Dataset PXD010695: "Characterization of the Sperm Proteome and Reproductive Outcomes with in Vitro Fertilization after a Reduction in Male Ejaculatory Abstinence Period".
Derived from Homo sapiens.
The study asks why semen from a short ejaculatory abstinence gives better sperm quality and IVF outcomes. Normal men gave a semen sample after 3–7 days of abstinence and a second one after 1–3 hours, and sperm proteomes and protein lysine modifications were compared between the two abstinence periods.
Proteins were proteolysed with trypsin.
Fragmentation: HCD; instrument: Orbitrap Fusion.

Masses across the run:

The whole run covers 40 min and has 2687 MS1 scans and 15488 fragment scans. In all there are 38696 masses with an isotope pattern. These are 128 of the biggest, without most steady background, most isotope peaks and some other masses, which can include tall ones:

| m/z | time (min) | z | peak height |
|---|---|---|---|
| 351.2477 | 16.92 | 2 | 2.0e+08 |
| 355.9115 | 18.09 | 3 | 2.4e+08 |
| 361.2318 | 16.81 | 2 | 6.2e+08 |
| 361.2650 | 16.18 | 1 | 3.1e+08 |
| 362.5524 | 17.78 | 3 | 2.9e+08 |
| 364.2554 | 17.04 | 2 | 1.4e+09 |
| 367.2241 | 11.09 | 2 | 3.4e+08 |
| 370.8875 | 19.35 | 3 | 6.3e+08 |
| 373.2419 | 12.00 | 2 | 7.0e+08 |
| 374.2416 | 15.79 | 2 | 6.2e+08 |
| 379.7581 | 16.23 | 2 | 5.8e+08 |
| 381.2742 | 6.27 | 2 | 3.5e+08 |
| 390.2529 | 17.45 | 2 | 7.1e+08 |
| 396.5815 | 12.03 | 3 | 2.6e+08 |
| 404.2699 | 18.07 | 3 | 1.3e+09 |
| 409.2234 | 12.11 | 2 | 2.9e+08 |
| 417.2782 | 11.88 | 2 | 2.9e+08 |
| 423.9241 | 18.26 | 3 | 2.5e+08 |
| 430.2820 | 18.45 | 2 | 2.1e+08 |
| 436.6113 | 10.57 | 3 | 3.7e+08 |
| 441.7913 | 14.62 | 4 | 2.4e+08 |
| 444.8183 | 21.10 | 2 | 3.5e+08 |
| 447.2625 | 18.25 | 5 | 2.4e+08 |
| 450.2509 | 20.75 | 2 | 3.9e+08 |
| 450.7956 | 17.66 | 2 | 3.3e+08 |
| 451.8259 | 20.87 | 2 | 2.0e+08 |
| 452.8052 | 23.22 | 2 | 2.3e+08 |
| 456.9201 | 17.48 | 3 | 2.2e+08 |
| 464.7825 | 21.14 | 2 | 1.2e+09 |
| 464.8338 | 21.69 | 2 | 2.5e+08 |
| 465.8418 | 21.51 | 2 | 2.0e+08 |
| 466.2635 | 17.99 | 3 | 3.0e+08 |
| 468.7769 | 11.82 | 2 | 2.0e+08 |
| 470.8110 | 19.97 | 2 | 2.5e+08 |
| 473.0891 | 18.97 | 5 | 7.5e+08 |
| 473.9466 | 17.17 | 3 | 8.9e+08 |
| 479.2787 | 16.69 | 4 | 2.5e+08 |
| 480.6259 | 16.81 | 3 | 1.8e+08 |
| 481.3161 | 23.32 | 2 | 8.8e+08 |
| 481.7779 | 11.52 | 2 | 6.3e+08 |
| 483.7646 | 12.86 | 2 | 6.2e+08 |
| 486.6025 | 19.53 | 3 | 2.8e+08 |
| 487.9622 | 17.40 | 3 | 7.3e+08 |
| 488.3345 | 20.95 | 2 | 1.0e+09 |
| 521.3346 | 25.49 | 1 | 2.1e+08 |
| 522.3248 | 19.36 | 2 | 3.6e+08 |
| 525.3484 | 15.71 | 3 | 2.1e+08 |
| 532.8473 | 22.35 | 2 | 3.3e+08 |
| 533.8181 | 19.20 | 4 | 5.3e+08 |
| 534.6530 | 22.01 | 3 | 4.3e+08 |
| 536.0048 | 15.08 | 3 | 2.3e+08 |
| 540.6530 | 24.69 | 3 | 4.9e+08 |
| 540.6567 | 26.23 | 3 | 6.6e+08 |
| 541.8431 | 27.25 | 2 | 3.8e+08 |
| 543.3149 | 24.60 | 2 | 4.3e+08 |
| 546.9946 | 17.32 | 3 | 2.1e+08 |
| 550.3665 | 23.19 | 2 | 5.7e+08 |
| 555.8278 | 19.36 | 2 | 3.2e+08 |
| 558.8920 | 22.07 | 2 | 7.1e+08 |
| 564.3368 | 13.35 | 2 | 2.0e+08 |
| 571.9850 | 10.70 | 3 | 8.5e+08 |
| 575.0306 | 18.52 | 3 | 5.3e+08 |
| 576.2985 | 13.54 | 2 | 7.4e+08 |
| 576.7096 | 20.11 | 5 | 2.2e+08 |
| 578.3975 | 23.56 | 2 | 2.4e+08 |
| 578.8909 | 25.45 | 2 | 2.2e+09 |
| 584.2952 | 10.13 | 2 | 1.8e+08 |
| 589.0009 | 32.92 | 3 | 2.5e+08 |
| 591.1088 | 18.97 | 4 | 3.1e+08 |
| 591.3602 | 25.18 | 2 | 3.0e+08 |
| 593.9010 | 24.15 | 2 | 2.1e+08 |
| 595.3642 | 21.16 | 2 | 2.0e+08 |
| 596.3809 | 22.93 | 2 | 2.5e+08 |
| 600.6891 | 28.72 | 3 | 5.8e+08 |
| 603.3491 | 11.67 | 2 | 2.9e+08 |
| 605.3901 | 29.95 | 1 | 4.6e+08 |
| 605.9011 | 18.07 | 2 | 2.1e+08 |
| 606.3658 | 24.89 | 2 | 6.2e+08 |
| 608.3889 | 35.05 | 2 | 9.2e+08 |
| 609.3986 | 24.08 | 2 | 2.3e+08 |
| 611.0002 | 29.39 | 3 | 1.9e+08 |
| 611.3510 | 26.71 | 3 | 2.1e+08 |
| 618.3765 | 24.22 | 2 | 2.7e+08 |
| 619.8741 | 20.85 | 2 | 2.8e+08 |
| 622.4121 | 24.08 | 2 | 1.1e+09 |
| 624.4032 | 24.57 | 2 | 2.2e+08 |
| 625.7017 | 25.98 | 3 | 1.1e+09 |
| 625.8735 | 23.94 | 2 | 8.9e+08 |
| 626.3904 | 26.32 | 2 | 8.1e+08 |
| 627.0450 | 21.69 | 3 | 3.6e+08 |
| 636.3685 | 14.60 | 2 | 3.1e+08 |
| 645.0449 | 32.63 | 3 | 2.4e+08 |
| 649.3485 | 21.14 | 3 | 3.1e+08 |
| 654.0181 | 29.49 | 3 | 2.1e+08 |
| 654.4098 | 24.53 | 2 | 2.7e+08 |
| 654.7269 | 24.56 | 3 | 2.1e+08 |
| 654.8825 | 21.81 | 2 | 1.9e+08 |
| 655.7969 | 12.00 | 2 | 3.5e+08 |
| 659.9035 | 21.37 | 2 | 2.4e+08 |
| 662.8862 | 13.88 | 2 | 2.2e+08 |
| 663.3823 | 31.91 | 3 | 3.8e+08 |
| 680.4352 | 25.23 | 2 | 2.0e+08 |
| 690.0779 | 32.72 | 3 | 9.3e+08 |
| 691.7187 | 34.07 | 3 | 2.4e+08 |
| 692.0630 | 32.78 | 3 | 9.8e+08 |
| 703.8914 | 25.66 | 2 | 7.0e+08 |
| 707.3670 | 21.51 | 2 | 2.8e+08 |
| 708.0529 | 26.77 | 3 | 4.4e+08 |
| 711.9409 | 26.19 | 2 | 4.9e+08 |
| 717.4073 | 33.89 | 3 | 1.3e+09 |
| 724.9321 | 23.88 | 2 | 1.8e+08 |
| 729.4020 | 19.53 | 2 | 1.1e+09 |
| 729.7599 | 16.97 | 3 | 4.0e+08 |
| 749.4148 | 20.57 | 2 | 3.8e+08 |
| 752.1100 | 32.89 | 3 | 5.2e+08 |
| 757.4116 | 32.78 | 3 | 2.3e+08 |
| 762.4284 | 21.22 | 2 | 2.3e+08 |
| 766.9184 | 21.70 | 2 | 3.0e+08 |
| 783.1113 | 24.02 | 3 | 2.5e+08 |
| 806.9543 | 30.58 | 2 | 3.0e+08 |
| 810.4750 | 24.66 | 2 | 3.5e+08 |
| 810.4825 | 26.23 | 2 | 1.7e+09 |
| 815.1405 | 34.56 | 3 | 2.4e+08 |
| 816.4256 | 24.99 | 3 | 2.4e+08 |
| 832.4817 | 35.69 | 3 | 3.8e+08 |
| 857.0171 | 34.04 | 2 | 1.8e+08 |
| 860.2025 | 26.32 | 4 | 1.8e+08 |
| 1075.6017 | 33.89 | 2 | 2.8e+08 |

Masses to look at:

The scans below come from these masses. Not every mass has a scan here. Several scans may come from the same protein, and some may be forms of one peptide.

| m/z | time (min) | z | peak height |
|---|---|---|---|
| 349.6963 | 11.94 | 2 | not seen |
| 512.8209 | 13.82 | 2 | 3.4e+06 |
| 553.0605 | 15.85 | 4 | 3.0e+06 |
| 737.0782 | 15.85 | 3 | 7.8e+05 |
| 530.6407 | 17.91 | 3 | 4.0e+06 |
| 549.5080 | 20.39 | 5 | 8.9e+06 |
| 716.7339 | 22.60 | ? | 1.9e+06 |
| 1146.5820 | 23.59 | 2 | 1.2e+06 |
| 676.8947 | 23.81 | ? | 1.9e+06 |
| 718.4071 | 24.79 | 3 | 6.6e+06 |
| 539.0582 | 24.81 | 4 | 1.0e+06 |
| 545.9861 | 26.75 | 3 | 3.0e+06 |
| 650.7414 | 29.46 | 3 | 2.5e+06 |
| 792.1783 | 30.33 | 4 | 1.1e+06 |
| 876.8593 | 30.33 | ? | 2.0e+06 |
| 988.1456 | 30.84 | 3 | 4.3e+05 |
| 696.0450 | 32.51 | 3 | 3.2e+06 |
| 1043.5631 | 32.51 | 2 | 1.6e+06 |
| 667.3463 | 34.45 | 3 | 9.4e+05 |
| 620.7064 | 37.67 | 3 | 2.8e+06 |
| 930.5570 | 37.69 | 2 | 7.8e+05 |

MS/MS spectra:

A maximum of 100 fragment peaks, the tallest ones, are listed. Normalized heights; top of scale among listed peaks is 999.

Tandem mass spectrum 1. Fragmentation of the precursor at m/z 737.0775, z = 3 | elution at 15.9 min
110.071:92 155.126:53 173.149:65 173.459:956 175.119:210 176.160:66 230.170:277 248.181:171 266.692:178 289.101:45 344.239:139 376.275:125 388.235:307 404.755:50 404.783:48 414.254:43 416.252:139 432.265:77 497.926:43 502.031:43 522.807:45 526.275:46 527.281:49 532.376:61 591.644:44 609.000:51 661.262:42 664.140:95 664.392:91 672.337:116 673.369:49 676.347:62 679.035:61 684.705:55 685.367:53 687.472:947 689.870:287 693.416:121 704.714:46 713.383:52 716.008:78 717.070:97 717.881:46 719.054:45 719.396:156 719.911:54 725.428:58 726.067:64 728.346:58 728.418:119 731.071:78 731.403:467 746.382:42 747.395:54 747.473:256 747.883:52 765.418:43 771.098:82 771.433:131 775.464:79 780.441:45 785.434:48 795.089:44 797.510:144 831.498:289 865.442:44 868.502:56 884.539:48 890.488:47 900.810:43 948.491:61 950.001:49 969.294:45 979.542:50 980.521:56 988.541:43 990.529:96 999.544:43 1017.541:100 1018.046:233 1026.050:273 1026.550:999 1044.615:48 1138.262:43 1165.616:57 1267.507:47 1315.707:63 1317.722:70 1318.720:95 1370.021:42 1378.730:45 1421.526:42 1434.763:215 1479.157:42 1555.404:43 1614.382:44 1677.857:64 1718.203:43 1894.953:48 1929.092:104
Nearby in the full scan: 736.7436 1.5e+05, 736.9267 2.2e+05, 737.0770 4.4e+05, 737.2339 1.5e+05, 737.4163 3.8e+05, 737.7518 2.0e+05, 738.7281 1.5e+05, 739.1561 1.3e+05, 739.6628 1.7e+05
ID: (tmt)-K(tmt)EDVNFQDNEK(tmt)R [almost certain]
Protein: Serine/threonine-protein phosphatase 6 regulatory ankyrin repeat subunit A (ANKRD28, O15084)
Annotation: 175.119 [y1+], 532.376 [y2+], 266.692 [y2++], 775.464 [y4+], 388.235 [y4++], 890.488 [y5+], 1165.616 [y7+], 1378.730 [y9+], 689.870 [y9++], 831.498 [b3+], 416.252 [b3++], 1044.615 [b5+], 522.807 [b5++], 1434.763 [b8+], 717.881 [b8++], 1677.857 [b10+], 1018.046 [b11++], 731.071 [parent-H2O+++], 731.403 [parent-NH3+++], 230.170 [cleaved tag]

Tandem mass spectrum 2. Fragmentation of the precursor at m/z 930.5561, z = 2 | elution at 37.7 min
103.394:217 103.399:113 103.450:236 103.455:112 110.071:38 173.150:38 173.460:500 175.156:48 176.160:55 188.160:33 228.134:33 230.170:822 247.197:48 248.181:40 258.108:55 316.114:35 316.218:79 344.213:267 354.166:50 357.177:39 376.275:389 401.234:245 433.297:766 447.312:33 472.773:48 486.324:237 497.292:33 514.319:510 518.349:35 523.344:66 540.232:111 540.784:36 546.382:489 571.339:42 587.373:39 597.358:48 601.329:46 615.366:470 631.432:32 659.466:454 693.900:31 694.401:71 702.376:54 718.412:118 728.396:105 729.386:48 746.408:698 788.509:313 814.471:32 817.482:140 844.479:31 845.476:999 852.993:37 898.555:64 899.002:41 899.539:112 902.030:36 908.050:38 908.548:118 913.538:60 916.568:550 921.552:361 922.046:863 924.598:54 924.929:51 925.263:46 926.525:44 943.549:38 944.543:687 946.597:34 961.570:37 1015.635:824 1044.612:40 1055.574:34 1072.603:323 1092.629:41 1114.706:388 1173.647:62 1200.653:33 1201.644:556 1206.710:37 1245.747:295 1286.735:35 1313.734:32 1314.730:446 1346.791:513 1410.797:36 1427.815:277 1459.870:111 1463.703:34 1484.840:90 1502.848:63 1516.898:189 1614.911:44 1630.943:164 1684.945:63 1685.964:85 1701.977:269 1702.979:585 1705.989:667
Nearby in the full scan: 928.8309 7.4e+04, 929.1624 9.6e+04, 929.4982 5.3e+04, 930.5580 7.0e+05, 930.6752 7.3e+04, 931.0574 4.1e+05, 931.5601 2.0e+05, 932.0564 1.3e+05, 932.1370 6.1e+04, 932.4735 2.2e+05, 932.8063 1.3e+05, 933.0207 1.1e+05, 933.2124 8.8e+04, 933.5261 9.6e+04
ID: (tmt)-NGLTMVVQELLGK(tmt) [almost certain]
Protein: Serine/threonine-protein phosphatase 6 regulatory ankyrin repeat subunit A (ANKRD28, O15084)
Annotation: 376.275 [y1+], 433.297 [y2+], 546.382 [y3+], 659.466 [y4+], 788.509 [y5+], 916.568 [y6+], 1015.635 [y7+], 1114.706 [y8+], 1245.747 [y9+], 1346.791 [y10+], 1459.870 [y11+], 1516.898 [y12+], 344.213 [b1+], 401.234 [b2+], 514.319 [b3+], 615.366 [b4+], 746.408 [b5+], 845.476 [b6+], 944.543 [b7+], 1072.603 [b8+], 1201.644 [b9+], 1314.730 [b10+], 1427.815 [b11+], 1484.840 [b12+], 898.555 [y6-H2O+], 899.539 [y6-NH3+], 497.292 [b3-NH3+], 597.358 [b4-H2O+], 728.396 [b5-H2O+], 729.386 [b5-NH3+], 926.525 [b7-H2O+], 1055.574 [b8-NH3+], 1410.797 [b11-NH3+], 316.218 [a1+], 486.324 [a3+], 587.373 [a4+], 718.412 [a5+], 817.482 [a6+], 1044.612 [a8+], 1173.647 [a9+], 1286.735 [a10+], 921.552 [parent-H2O++], 922.046 [parent-NH3++], 228.134 [internal-VQ], 258.108 [internal-QE], 357.177 [internal-VQE], 230.170 [cleaved tag]

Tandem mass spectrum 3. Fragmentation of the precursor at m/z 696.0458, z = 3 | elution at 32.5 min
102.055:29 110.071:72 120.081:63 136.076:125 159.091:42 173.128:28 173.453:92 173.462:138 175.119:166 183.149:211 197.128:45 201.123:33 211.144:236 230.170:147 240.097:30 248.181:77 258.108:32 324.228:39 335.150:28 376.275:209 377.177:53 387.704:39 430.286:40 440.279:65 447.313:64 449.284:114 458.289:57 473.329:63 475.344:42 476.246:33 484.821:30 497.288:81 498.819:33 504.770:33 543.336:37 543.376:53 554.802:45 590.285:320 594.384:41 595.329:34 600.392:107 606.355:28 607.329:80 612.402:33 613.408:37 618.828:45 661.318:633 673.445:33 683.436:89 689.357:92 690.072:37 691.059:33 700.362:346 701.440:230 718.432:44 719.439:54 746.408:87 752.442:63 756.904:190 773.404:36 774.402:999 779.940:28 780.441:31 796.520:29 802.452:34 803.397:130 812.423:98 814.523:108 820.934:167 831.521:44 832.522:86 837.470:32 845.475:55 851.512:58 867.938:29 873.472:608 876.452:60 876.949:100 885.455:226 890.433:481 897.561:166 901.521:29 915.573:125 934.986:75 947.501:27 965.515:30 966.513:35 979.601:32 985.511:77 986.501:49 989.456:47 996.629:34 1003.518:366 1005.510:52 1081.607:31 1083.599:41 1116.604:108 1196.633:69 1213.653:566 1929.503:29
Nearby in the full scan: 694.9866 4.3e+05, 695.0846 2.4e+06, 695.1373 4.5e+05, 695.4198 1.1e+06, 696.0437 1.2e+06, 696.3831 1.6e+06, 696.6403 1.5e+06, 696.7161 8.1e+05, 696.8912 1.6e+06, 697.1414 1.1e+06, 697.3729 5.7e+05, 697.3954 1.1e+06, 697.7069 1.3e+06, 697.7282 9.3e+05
ID: (tmt)-C(cam)AEALVPLLSNVNVSDR [almost certain]
Protein: Serine/threonine-protein phosphatase 6 regulatory ankyrin repeat subunit A (ANKRD28, O15084)
Annotation: 175.119 [y1+], 377.177 [y3+], 476.246 [y4+], 689.357 [y6+], 803.397 [y7+], 890.433 [y8+], 1003.518 [y9+], 1116.604 [y10+], 1213.653 [y11+], 607.329 [y11++], 590.285 [b3+], 661.318 [b4+], 774.402 [b5+], 873.472 [b6+], 1083.599 [b8+], 985.511 [y9-H2O+], 986.501 [y9-NH3+], 1196.633 [y11-NH3+], 746.408 [a5+], 845.475 [a6+], 173.128 [internal-LS-CO], 183.149 [internal-PL-CO], 197.128 [internal-VP], 201.123 [internal-LS], 211.144 [internal-PL], 324.228 [internal-PLL], 102.055 [imm E], 230.170 [cleaved tag]
Another precursor seems to contribute: (tmt)-EFVLLPAASELAHVK(tmt)/3 at m/z 694.75, with 376.275 [y1+], 475.344 [y2+], 612.402 [y3+], 683.436 [y4+], 718.432 [b4+], 796.520 [y5+], 831.521 [b5+]

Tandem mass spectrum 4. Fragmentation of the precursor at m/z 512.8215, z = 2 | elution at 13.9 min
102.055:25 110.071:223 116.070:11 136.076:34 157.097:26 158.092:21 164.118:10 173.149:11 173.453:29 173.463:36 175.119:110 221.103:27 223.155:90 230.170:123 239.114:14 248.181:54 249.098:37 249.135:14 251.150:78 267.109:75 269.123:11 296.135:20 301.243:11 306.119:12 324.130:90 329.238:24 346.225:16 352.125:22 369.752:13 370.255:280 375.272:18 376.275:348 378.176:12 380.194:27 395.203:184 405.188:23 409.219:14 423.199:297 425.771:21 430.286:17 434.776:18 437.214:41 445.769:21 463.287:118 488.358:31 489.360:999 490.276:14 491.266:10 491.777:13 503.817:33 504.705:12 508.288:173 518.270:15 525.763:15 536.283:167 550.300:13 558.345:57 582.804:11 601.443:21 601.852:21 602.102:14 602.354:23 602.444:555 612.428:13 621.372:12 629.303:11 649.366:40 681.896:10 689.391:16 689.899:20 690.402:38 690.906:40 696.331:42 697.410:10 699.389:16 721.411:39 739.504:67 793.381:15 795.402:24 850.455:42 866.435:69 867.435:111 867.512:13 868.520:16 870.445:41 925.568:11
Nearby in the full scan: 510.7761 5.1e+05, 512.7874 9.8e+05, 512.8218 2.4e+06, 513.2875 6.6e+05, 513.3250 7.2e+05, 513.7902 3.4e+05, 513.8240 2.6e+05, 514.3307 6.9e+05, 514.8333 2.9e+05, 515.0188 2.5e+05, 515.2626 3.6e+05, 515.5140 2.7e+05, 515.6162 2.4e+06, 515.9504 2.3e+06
ID: no peptide assigned

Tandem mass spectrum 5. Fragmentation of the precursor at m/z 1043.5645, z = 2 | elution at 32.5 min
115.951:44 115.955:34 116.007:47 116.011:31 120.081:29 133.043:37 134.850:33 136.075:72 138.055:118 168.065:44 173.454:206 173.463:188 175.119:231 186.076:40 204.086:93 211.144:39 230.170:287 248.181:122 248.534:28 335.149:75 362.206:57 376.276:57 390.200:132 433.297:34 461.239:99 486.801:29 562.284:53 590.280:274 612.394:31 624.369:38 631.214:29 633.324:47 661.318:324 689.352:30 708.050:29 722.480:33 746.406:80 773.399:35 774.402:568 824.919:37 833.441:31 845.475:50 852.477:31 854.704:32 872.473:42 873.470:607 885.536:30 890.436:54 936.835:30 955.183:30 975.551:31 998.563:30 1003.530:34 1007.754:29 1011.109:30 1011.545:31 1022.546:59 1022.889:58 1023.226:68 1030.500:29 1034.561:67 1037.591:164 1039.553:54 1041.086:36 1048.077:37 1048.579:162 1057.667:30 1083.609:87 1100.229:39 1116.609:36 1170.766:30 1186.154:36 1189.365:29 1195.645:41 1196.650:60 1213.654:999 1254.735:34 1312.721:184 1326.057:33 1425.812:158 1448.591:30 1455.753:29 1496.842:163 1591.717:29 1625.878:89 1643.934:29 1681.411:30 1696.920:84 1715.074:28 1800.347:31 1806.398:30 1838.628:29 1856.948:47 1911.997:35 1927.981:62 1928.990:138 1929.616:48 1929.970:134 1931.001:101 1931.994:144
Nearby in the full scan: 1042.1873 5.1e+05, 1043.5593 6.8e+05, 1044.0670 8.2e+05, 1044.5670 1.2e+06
Same neutral mass as scan 3, in a different charge state and at about the same time. The peaks in common include scan 3's b5+, b6+, b8+, y1+, y6+, y8+, y10+ and y11+.
ID: (tmt)-C(cam)AEALVPLLSNVNVSDR [almost certain]
Protein: Serine/threonine-protein phosphatase 6 regulatory ankyrin repeat subunit A (ANKRD28, O15084)
Annotation: 175.119 [y1+], 689.352 [y6+], 890.436 [y8+], 1116.609 [y10+], 1213.654 [y11+], 1312.721 [y12+], 1425.812 [y13+], 1625.878 [y15+], 1696.920 [y16+], 390.200 [b1+], 461.239 [b2+], 590.280 [b3+], 661.318 [b4+], 774.402 [b5+], 873.470 [b6+], 1083.609 [b8+], 1496.842 [b12+], 1911.997 [b16+], 1195.645 [y11-H2O+], 362.206 [a1+], 562.284 [a3+], 633.324 [a4+], 746.406 [a5+], 845.475 [a6+], 1034.561 [parent-H2O++], 211.144 [internal-PL], 624.369 [internal-PLLSNV], 133.043 [imm C(cam)], 230.170 [cleaved tag], 1196.650 [y11-H2O+ isotope]

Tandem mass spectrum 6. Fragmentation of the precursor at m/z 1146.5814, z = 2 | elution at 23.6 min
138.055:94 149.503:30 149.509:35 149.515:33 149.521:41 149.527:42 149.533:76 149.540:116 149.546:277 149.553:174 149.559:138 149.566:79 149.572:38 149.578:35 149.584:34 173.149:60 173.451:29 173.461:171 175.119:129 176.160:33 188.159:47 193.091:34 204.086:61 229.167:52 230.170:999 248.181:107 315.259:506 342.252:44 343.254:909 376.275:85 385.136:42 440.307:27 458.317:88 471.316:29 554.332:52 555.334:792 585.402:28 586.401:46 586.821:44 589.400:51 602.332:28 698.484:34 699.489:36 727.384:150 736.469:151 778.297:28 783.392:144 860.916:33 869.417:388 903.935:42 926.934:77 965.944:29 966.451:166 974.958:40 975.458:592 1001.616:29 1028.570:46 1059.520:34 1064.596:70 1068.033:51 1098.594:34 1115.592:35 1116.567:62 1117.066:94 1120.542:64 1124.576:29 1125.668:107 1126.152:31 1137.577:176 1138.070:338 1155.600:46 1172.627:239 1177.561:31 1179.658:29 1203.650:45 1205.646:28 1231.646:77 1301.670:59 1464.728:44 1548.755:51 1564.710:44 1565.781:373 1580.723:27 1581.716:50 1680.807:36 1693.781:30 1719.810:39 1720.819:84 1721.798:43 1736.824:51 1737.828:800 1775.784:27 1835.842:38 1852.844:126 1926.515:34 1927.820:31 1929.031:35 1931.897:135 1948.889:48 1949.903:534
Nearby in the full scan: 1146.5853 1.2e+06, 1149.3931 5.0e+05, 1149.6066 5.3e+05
ID: unidentified

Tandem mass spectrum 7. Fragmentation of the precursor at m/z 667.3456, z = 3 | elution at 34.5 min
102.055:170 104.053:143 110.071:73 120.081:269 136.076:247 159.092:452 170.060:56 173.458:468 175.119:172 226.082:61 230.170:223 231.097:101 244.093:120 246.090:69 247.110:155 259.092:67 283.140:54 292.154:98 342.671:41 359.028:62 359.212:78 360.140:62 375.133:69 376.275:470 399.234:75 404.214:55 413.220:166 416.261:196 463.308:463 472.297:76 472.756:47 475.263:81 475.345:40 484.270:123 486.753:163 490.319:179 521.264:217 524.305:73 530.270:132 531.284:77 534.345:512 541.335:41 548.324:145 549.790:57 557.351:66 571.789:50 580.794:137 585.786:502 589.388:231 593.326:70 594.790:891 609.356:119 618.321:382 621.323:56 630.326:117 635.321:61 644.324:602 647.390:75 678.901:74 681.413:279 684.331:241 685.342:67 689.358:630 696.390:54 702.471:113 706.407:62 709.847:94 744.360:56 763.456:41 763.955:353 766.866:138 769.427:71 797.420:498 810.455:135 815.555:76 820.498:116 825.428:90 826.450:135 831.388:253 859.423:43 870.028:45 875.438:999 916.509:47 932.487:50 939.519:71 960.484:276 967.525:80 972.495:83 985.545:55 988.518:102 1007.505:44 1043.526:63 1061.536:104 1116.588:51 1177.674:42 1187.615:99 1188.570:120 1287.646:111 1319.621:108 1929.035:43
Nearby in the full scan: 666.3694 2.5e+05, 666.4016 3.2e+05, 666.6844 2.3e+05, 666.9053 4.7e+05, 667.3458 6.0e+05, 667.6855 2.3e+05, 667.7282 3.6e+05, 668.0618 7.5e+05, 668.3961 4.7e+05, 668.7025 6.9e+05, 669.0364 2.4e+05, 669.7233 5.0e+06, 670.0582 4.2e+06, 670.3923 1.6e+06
ID: (tmt)-FFC(cam)LYTEEFASK(tmt) [almost certain]
Protein: Putative pre-mRNA-splicing factor ATP-dependent RNA helicase DHX32 (DHX32, Q7L7V1)
Annotation: 376.275 [y1+], 463.308 [y2+], 534.345 [y3+], 681.413 [y4+], 810.455 [y5+], 524.305 [b2+], 684.331 [b3+], 797.420 [b4+], 960.484 [b5+], 1061.536 [b6+], 1319.621 [b8+], 1043.526 [b6-H2O+], 769.427 [a4+], 932.487 [a5+], 360.140 [internal-TEE], 102.055 [imm E], 120.081 [imm F], 136.076 [imm Y], 230.170 [cleaved tag]

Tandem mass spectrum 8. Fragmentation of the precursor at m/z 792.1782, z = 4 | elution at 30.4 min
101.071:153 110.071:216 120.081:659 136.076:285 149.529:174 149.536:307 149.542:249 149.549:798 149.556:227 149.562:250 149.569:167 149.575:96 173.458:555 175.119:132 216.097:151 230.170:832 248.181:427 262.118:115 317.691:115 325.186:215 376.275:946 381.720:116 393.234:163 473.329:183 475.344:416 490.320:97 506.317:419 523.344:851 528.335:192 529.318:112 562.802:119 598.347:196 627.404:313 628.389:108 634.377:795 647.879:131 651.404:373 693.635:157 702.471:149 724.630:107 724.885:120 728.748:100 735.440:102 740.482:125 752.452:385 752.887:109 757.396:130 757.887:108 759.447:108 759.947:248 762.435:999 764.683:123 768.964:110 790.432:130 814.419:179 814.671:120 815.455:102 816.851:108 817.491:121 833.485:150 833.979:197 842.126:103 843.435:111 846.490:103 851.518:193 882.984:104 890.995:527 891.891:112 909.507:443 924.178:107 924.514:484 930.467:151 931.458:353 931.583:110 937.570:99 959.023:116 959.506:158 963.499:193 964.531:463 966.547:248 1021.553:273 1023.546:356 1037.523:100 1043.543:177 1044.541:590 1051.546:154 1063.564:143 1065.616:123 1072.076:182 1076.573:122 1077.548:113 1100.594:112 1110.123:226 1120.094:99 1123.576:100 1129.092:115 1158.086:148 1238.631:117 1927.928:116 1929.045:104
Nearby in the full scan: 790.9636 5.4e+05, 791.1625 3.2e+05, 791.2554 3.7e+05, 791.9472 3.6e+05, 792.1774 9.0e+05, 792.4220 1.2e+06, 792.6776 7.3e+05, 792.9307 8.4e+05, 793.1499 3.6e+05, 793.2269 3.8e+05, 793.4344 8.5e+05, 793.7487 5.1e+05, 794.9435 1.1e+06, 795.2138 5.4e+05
ID: (tmt)-YLQQFNTNFDENK(tmt)VDVTQFK(tmt) [almost certain]
Protein: Cilia- and flagella-associated protein 54 (CFAP54, Q96N23)
Annotation: 376.275 [y1+], 523.344 [y2+], 651.404 [y3+], 752.452 [y4+], 851.518 [y5+], 966.547 [y6+], 1065.616 [y7+], 768.964 [y9++], 833.485 [y10++], 890.995 [y11++], 964.531 [y12++], 1021.553 [y13++], 1072.076 [y14++], 1129.092 [y15++], 393.234 [b1+], 506.317 [b2+], 634.377 [b3+], 762.435 [b4+], 909.507 [b5+], 1023.546 [b6+], 1238.631 [b8+], 1158.086 [b15++], 317.691 [y3-NH3++], 1063.564 [y14-NH3++], 1120.094 [y15-H2O++], 216.097 [internal-NT], 262.118 [internal-FN], 101.071 [imm Q], 120.081 [imm F], 136.076 [imm Y], 230.170 [cleaved tag]

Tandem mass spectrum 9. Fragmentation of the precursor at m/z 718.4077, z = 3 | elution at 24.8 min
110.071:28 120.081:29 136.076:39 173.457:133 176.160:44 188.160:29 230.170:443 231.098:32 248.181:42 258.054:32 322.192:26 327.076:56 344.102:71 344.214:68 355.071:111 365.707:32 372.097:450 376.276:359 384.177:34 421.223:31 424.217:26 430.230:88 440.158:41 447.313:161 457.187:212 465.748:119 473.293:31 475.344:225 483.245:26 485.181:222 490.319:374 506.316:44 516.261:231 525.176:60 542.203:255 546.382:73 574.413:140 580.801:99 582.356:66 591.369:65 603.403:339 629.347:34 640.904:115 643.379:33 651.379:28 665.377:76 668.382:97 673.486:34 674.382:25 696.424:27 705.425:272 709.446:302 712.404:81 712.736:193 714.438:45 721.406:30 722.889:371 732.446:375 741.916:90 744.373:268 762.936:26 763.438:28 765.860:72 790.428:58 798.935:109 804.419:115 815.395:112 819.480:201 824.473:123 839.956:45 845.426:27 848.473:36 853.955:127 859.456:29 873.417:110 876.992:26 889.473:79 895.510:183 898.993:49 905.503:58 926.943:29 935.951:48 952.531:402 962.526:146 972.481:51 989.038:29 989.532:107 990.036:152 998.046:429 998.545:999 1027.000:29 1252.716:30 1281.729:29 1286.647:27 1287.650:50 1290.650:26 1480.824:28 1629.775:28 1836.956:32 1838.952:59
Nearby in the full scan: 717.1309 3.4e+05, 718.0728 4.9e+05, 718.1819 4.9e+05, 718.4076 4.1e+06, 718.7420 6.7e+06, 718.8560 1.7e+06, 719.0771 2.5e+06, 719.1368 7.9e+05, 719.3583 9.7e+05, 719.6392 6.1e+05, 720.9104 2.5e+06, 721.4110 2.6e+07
ID: (tmt)-NGDLDEVK(tmt)DYVAK(tmt) [almost certain]
Protein: Myotrophin (MTPN, P58546)
Annotation: 376.276 [y1+], 447.313 [y2+], 546.382 [y3+], 709.446 [y4+], 824.473 [y5+], 591.369 [y6++], 640.904 [y7++], 705.425 [y8++], 762.936 [y9++], 819.480 [y10++], 876.992 [y11++], 905.503 [y12++], 344.214 [b1+], 516.261 [b3+], 629.347 [b4+], 744.373 [b5+], 873.417 [b6+], 972.481 [b7+], 665.377 [b8++], 722.889 [b9++], 804.419 [b10++], 853.955 [b11++], 889.473 [b12++], 696.424 [y8-H2O++], 845.426 [a6+], 712.404 [parent-H2O+++], 712.736 [parent-NH3+++], 136.076 [imm Y], 230.170 [cleaved tag], 763.438 [y9++ isotope]

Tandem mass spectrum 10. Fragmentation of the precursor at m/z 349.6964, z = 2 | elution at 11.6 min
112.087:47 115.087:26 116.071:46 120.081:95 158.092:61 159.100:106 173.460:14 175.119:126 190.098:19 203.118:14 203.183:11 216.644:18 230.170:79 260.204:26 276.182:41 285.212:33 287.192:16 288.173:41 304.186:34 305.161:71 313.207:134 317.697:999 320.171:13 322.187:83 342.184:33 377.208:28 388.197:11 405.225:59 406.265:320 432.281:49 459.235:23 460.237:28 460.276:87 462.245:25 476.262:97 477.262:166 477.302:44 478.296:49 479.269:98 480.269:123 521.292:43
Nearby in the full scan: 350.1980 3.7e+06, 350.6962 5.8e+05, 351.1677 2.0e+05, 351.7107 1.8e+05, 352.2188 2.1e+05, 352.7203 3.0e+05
ID: unidentified

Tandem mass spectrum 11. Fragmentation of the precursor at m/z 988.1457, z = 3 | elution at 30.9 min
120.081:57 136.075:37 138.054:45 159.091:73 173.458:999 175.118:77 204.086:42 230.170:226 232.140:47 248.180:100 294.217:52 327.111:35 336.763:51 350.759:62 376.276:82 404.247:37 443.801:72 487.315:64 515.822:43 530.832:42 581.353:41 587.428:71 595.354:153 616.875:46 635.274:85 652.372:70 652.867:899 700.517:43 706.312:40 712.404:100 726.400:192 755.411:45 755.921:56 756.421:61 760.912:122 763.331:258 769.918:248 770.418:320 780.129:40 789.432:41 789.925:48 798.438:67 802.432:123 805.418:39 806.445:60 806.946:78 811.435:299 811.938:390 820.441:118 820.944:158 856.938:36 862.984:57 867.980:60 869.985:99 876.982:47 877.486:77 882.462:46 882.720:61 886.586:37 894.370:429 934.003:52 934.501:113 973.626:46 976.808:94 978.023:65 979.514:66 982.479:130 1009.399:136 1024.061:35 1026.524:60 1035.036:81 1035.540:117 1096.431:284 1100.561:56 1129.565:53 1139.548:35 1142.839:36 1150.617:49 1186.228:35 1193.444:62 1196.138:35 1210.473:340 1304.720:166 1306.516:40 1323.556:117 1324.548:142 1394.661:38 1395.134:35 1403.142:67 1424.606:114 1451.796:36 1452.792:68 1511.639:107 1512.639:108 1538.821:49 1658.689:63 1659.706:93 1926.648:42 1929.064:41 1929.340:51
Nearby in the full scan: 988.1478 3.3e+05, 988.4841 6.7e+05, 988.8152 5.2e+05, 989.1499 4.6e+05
ID: (tmt)-K(tmt)LWSSEDFSTLNSDMGAGC(cam)WGR [almost certain]
Protein: Galactocerebrosidase (GALC, P54803)
Annotation: 175.118 [y1+], 232.140 [y2+], 635.274 [y5+], 706.312 [y6+], 763.331 [y7+], 894.370 [y8+], 1009.399 [y9+], 1096.431 [y10+], 1210.473 [y11+], 1323.556 [y12+], 1424.606 [y13+], 1511.639 [y14+], 587.428 [b1+], 294.217 [b1++], 700.517 [b2+], 350.759 [b2++], 886.586 [b3+], 443.801 [b3++], 973.626 [b4+], 487.315 [b4++], 530.832 [b5++], 595.354 [b6++], 1304.720 [b7+], 652.867 [b7++], 1451.796 [b8+], 726.400 [b8++], 1538.821 [b9+], 769.918 [b9++], 820.441 [b10++], 876.982 [b11++], 934.003 [b12++], 1035.036 [b14++], 1100.561 [b15++], 1394.661 [b21++], 1193.444 [y11-NH3+], 760.912 [b9-H2O++], 811.435 [b10-H2O++], 867.980 [b11-H2O++], 1026.524 [b14-NH3++], 982.479 [parent-NH3+++], 120.081 [imm F], 159.091 [imm W], 230.170 [cleaved tag], 770.418 [b9++ isotope], 811.938 [b10-H2O++ isotope], 820.944 [b10++ isotope], 877.486 [b11++ isotope], 934.501 [b12++ isotope], 1035.540 [b14++ isotope], 1324.548 [y12+ isotope], 1512.639 [y14+ isotope]

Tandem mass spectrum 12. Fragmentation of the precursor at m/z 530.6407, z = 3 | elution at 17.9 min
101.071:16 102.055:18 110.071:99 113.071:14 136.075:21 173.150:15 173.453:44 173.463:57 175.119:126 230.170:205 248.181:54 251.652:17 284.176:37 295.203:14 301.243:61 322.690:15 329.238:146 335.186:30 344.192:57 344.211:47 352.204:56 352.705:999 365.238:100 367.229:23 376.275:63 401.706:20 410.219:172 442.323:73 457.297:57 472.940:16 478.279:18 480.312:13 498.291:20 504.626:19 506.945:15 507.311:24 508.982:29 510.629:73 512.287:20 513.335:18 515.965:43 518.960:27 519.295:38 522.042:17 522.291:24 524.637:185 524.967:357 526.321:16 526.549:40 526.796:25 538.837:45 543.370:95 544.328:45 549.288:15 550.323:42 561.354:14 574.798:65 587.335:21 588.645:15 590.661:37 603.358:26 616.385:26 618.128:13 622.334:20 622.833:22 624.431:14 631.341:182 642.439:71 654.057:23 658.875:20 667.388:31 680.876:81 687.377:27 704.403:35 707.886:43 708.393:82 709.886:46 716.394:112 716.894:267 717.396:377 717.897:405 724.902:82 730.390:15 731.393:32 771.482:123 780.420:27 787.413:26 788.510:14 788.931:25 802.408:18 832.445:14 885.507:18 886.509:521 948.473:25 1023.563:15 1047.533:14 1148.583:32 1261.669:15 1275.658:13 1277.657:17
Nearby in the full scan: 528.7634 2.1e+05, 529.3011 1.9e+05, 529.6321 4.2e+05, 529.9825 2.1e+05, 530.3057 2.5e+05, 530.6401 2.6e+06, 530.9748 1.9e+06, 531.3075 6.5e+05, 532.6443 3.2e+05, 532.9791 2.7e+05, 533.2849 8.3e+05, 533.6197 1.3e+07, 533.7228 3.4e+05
ID: unidentified

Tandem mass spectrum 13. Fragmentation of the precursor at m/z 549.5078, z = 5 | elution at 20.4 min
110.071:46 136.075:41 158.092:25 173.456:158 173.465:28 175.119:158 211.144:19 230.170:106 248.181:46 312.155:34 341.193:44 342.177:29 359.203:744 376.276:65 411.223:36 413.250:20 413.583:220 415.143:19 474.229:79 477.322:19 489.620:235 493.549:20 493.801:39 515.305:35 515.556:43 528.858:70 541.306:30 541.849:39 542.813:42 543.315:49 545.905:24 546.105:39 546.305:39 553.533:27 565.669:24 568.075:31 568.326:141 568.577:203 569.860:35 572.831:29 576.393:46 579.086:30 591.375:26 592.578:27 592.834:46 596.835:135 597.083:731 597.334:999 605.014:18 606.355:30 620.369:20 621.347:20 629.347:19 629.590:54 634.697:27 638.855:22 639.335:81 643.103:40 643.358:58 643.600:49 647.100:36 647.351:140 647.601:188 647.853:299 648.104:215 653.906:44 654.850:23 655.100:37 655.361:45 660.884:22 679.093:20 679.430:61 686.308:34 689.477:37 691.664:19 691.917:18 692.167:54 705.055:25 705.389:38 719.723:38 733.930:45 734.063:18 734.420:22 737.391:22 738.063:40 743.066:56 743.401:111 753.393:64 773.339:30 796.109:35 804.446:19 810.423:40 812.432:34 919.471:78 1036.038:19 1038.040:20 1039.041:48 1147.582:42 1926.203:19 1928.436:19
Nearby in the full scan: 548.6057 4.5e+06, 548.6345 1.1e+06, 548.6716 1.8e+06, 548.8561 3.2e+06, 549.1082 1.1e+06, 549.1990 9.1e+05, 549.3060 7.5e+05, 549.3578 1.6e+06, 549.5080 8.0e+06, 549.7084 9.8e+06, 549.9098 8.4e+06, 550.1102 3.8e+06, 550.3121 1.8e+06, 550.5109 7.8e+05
ID: no confident match

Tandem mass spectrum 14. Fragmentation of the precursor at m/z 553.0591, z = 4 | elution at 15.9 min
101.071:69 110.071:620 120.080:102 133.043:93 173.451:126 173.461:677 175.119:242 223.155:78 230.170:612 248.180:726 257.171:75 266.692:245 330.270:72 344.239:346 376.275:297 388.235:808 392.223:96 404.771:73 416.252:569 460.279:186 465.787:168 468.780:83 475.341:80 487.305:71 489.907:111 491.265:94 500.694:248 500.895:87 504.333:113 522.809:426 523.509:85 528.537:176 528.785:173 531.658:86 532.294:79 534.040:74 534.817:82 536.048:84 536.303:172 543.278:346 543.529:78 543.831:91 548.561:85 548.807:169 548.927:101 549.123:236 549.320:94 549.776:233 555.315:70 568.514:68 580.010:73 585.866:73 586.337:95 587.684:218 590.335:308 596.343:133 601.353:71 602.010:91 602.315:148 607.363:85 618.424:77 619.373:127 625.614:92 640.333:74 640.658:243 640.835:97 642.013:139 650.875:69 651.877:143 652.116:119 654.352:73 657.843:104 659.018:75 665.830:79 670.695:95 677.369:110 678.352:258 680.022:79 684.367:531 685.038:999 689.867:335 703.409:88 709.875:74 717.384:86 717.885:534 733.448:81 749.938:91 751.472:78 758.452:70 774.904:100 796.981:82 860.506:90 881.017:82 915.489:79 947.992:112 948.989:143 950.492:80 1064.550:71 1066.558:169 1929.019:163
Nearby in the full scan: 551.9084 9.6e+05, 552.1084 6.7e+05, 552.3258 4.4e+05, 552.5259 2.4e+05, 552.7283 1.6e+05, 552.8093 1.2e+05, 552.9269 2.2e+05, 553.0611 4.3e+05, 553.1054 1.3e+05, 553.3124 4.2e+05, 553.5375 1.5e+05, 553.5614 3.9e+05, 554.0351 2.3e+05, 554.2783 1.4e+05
Same neutral mass as scan 1, in a different charge state and at about the same time. Recurring here: that scan's b3++, b5++, b8++, y1+, y2++, y4++ and y9++.
ID: (tmt)-K(tmt)EDVNFQDNEK(tmt)R [almost certain]
Protein: Serine/threonine-protein phosphatase 6 regulatory ankyrin repeat subunit A (ANKRD28, O15084)
Annotation: 175.119 [y1+], 266.692 [y2++], 388.235 [y4++], 640.333 [y8++], 689.867 [y9++], 416.252 [b3++], 465.787 [b4++], 522.809 [b5++], 596.343 [b6++], 717.885 [b8++], 774.904 [b9++], 548.561 [parent-H2O++++], 548.807 [parent-NH3++++], 601.353 [internal-NEK(tmt)], 101.071 [imm Q], 120.080 [imm F], 230.170 [cleaved tag], 640.835 [y8++ isotope]

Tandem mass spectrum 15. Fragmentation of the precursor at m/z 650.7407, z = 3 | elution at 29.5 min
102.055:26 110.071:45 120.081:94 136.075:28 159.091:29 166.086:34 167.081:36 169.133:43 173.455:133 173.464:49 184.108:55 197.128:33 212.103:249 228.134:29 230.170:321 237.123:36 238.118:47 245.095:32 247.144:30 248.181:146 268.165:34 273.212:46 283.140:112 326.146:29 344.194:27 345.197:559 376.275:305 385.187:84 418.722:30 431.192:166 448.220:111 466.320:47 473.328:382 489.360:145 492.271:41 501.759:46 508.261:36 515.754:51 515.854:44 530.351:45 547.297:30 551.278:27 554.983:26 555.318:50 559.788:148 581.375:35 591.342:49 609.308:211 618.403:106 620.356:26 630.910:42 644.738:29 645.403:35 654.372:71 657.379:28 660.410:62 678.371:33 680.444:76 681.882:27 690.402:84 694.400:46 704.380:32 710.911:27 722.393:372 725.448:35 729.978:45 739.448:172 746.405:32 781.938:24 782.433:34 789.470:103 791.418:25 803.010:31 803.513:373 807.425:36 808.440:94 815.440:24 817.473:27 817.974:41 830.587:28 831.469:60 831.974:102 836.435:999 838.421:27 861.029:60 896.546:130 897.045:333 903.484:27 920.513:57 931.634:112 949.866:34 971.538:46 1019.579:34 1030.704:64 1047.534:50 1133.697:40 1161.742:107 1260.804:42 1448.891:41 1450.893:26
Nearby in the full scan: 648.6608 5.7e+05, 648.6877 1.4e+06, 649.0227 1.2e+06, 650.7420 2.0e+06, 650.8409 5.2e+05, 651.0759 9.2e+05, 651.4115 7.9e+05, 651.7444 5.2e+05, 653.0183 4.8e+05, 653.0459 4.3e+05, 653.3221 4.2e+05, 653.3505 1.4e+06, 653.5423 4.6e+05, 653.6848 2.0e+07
ID: (tmt)-N(deam)FVVVMVTK(tmt)PK(tmt) [almost certain]
Protein: UV excision repair protein RAD23 homolog B (RAD23B, P54727)
Annotation: 376.275 [y1+], 473.328 [y2+], 830.587 [y3+], 931.634 [y4+], 466.320 [y4++], 1030.704 [y5+], 515.854 [y5++], 1161.742 [y6+], 581.375 [y6++], 1260.804 [y7+], 630.910 [y7++], 680.444 [y8++], 729.978 [y9++], 803.513 [y10++], 345.197 [b1+], 492.271 [b2+], 690.402 [b4+], 789.470 [b5+], 920.513 [b6+], 1019.579 [b7+], 739.448 [b9++], 903.484 [b6-NH3+], 644.738 [parent-H2O+++], 120.081 [imm F], 230.170 [cleaved tag]

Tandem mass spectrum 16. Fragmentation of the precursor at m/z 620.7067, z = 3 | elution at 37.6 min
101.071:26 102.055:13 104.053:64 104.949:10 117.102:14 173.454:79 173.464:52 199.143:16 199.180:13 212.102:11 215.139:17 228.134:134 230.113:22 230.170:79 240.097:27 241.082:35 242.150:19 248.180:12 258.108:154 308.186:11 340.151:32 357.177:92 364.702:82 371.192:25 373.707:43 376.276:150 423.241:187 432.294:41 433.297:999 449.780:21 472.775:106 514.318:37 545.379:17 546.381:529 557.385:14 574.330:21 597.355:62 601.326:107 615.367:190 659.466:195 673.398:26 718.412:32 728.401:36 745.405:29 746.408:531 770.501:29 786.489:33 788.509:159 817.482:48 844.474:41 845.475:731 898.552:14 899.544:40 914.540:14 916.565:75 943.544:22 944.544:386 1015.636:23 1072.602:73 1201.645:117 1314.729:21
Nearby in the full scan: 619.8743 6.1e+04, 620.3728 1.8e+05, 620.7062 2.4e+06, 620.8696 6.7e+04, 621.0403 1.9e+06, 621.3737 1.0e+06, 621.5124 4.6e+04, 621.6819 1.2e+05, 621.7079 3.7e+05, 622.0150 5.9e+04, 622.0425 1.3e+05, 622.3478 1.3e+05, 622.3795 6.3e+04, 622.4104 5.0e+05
The same neutral mass as scan 2, in a different charge state and at about the same time. Shared peaks include scan 2's b10+, y1+, y2+, y3+, y4+, y5+, y6+ and y7+.
ID: (tmt)-NGLTMVVQELLGK(tmt) [almost certain]
Protein: Serine/threonine-protein phosphatase 6 regulatory ankyrin repeat subunit A (ANKRD28, O15084)
Annotation: 376.276 [y1+], 433.297 [y2+], 546.381 [y3+], 659.466 [y4+], 788.509 [y5+], 916.565 [y6+], 1015.636 [y7+], 514.318 [b3+], 615.367 [b4+], 746.408 [b5+], 845.475 [b6+], 944.544 [b7+], 1072.602 [b8+], 1201.645 [b9+], 1314.729 [b10+], 770.501 [y5-H2O+], 898.552 [y6-H2O+], 899.544 [y6-NH3+], 449.780 [y6-H2O++], 597.355 [b4-H2O+], 728.401 [b5-H2O+], 718.412 [a5+], 817.482 [a6+], 199.143 [internal-VV], 215.139 [internal-LT], 228.134 [internal-VQ], 230.113 [internal-QE-CO], 240.097 [internal-QE-H2O], 258.108 [internal-QE], 357.177 [internal-VQE], 371.192 [internal-QEL], 101.071 [imm Q], 102.055 [imm E], 104.053 [imm M], 230.170 [cleaved tag]

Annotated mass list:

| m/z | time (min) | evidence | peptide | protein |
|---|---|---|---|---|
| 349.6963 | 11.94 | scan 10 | unknown | - |
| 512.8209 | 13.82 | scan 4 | unknown | - |
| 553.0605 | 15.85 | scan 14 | (tmt)-K(tmt)EDVNFQDNEK(tmt)R | ANKRD28 |
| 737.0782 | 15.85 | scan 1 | (tmt)-K(tmt)EDVNFQDNEK(tmt)R | ANKRD28 |
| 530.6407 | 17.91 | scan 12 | unknown | - |
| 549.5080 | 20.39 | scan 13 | unknown | - |
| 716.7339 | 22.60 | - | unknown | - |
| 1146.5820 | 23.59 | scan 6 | unknown | - |
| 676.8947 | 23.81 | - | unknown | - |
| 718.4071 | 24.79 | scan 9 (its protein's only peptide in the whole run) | (tmt)-NGDLDEVK(tmt)DYVAK(tmt) | MTPN (rests on one peptide) |
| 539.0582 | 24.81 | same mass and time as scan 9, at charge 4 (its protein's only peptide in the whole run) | (tmt)-NGDLDEVK(tmt)DYVAK(tmt) | MTPN (rests on one peptide) |
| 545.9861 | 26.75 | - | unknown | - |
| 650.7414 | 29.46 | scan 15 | (tmt)-N(deam)FVVVMVTK(tmt)PK(tmt) | RAD23B |
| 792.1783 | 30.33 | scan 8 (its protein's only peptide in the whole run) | (tmt)-YLQQFNTNFDENK(tmt)VDVTQFK(tmt) | CFAP54 (rests on one peptide) |
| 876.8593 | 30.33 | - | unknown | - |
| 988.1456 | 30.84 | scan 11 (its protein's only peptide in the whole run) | (tmt)-K(tmt)LWSSEDFSTLNSDMGAGC(cam)WGR | GALC (rests on one peptide) |
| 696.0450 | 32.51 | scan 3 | (tmt)-C(cam)AEALVPLLSNVNVSDR | ANKRD28 |
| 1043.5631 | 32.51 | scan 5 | (tmt)-C(cam)AEALVPLLSNVNVSDR | ANKRD28 |
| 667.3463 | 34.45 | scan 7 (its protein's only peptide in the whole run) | (tmt)-FFC(cam)LYTEEFASK(tmt) | DHX32 (rests on one peptide) |
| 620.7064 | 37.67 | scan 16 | (tmt)-NGLTMVVQELLGK(tmt) | ANKRD28 |
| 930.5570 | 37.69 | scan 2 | (tmt)-NGLTMVVQELLGK(tmt) | ANKRD28 |

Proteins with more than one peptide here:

- Scans 1, 2, 3, 5, 14 and 16: 3 peptides of Serine/threonine-protein phosphatase 6 regulatory ankyrin repeat subunit A (ANKRD28, O15084). These scans cover residues 31-42, 122-138 and 936-948 of its 1053 residues.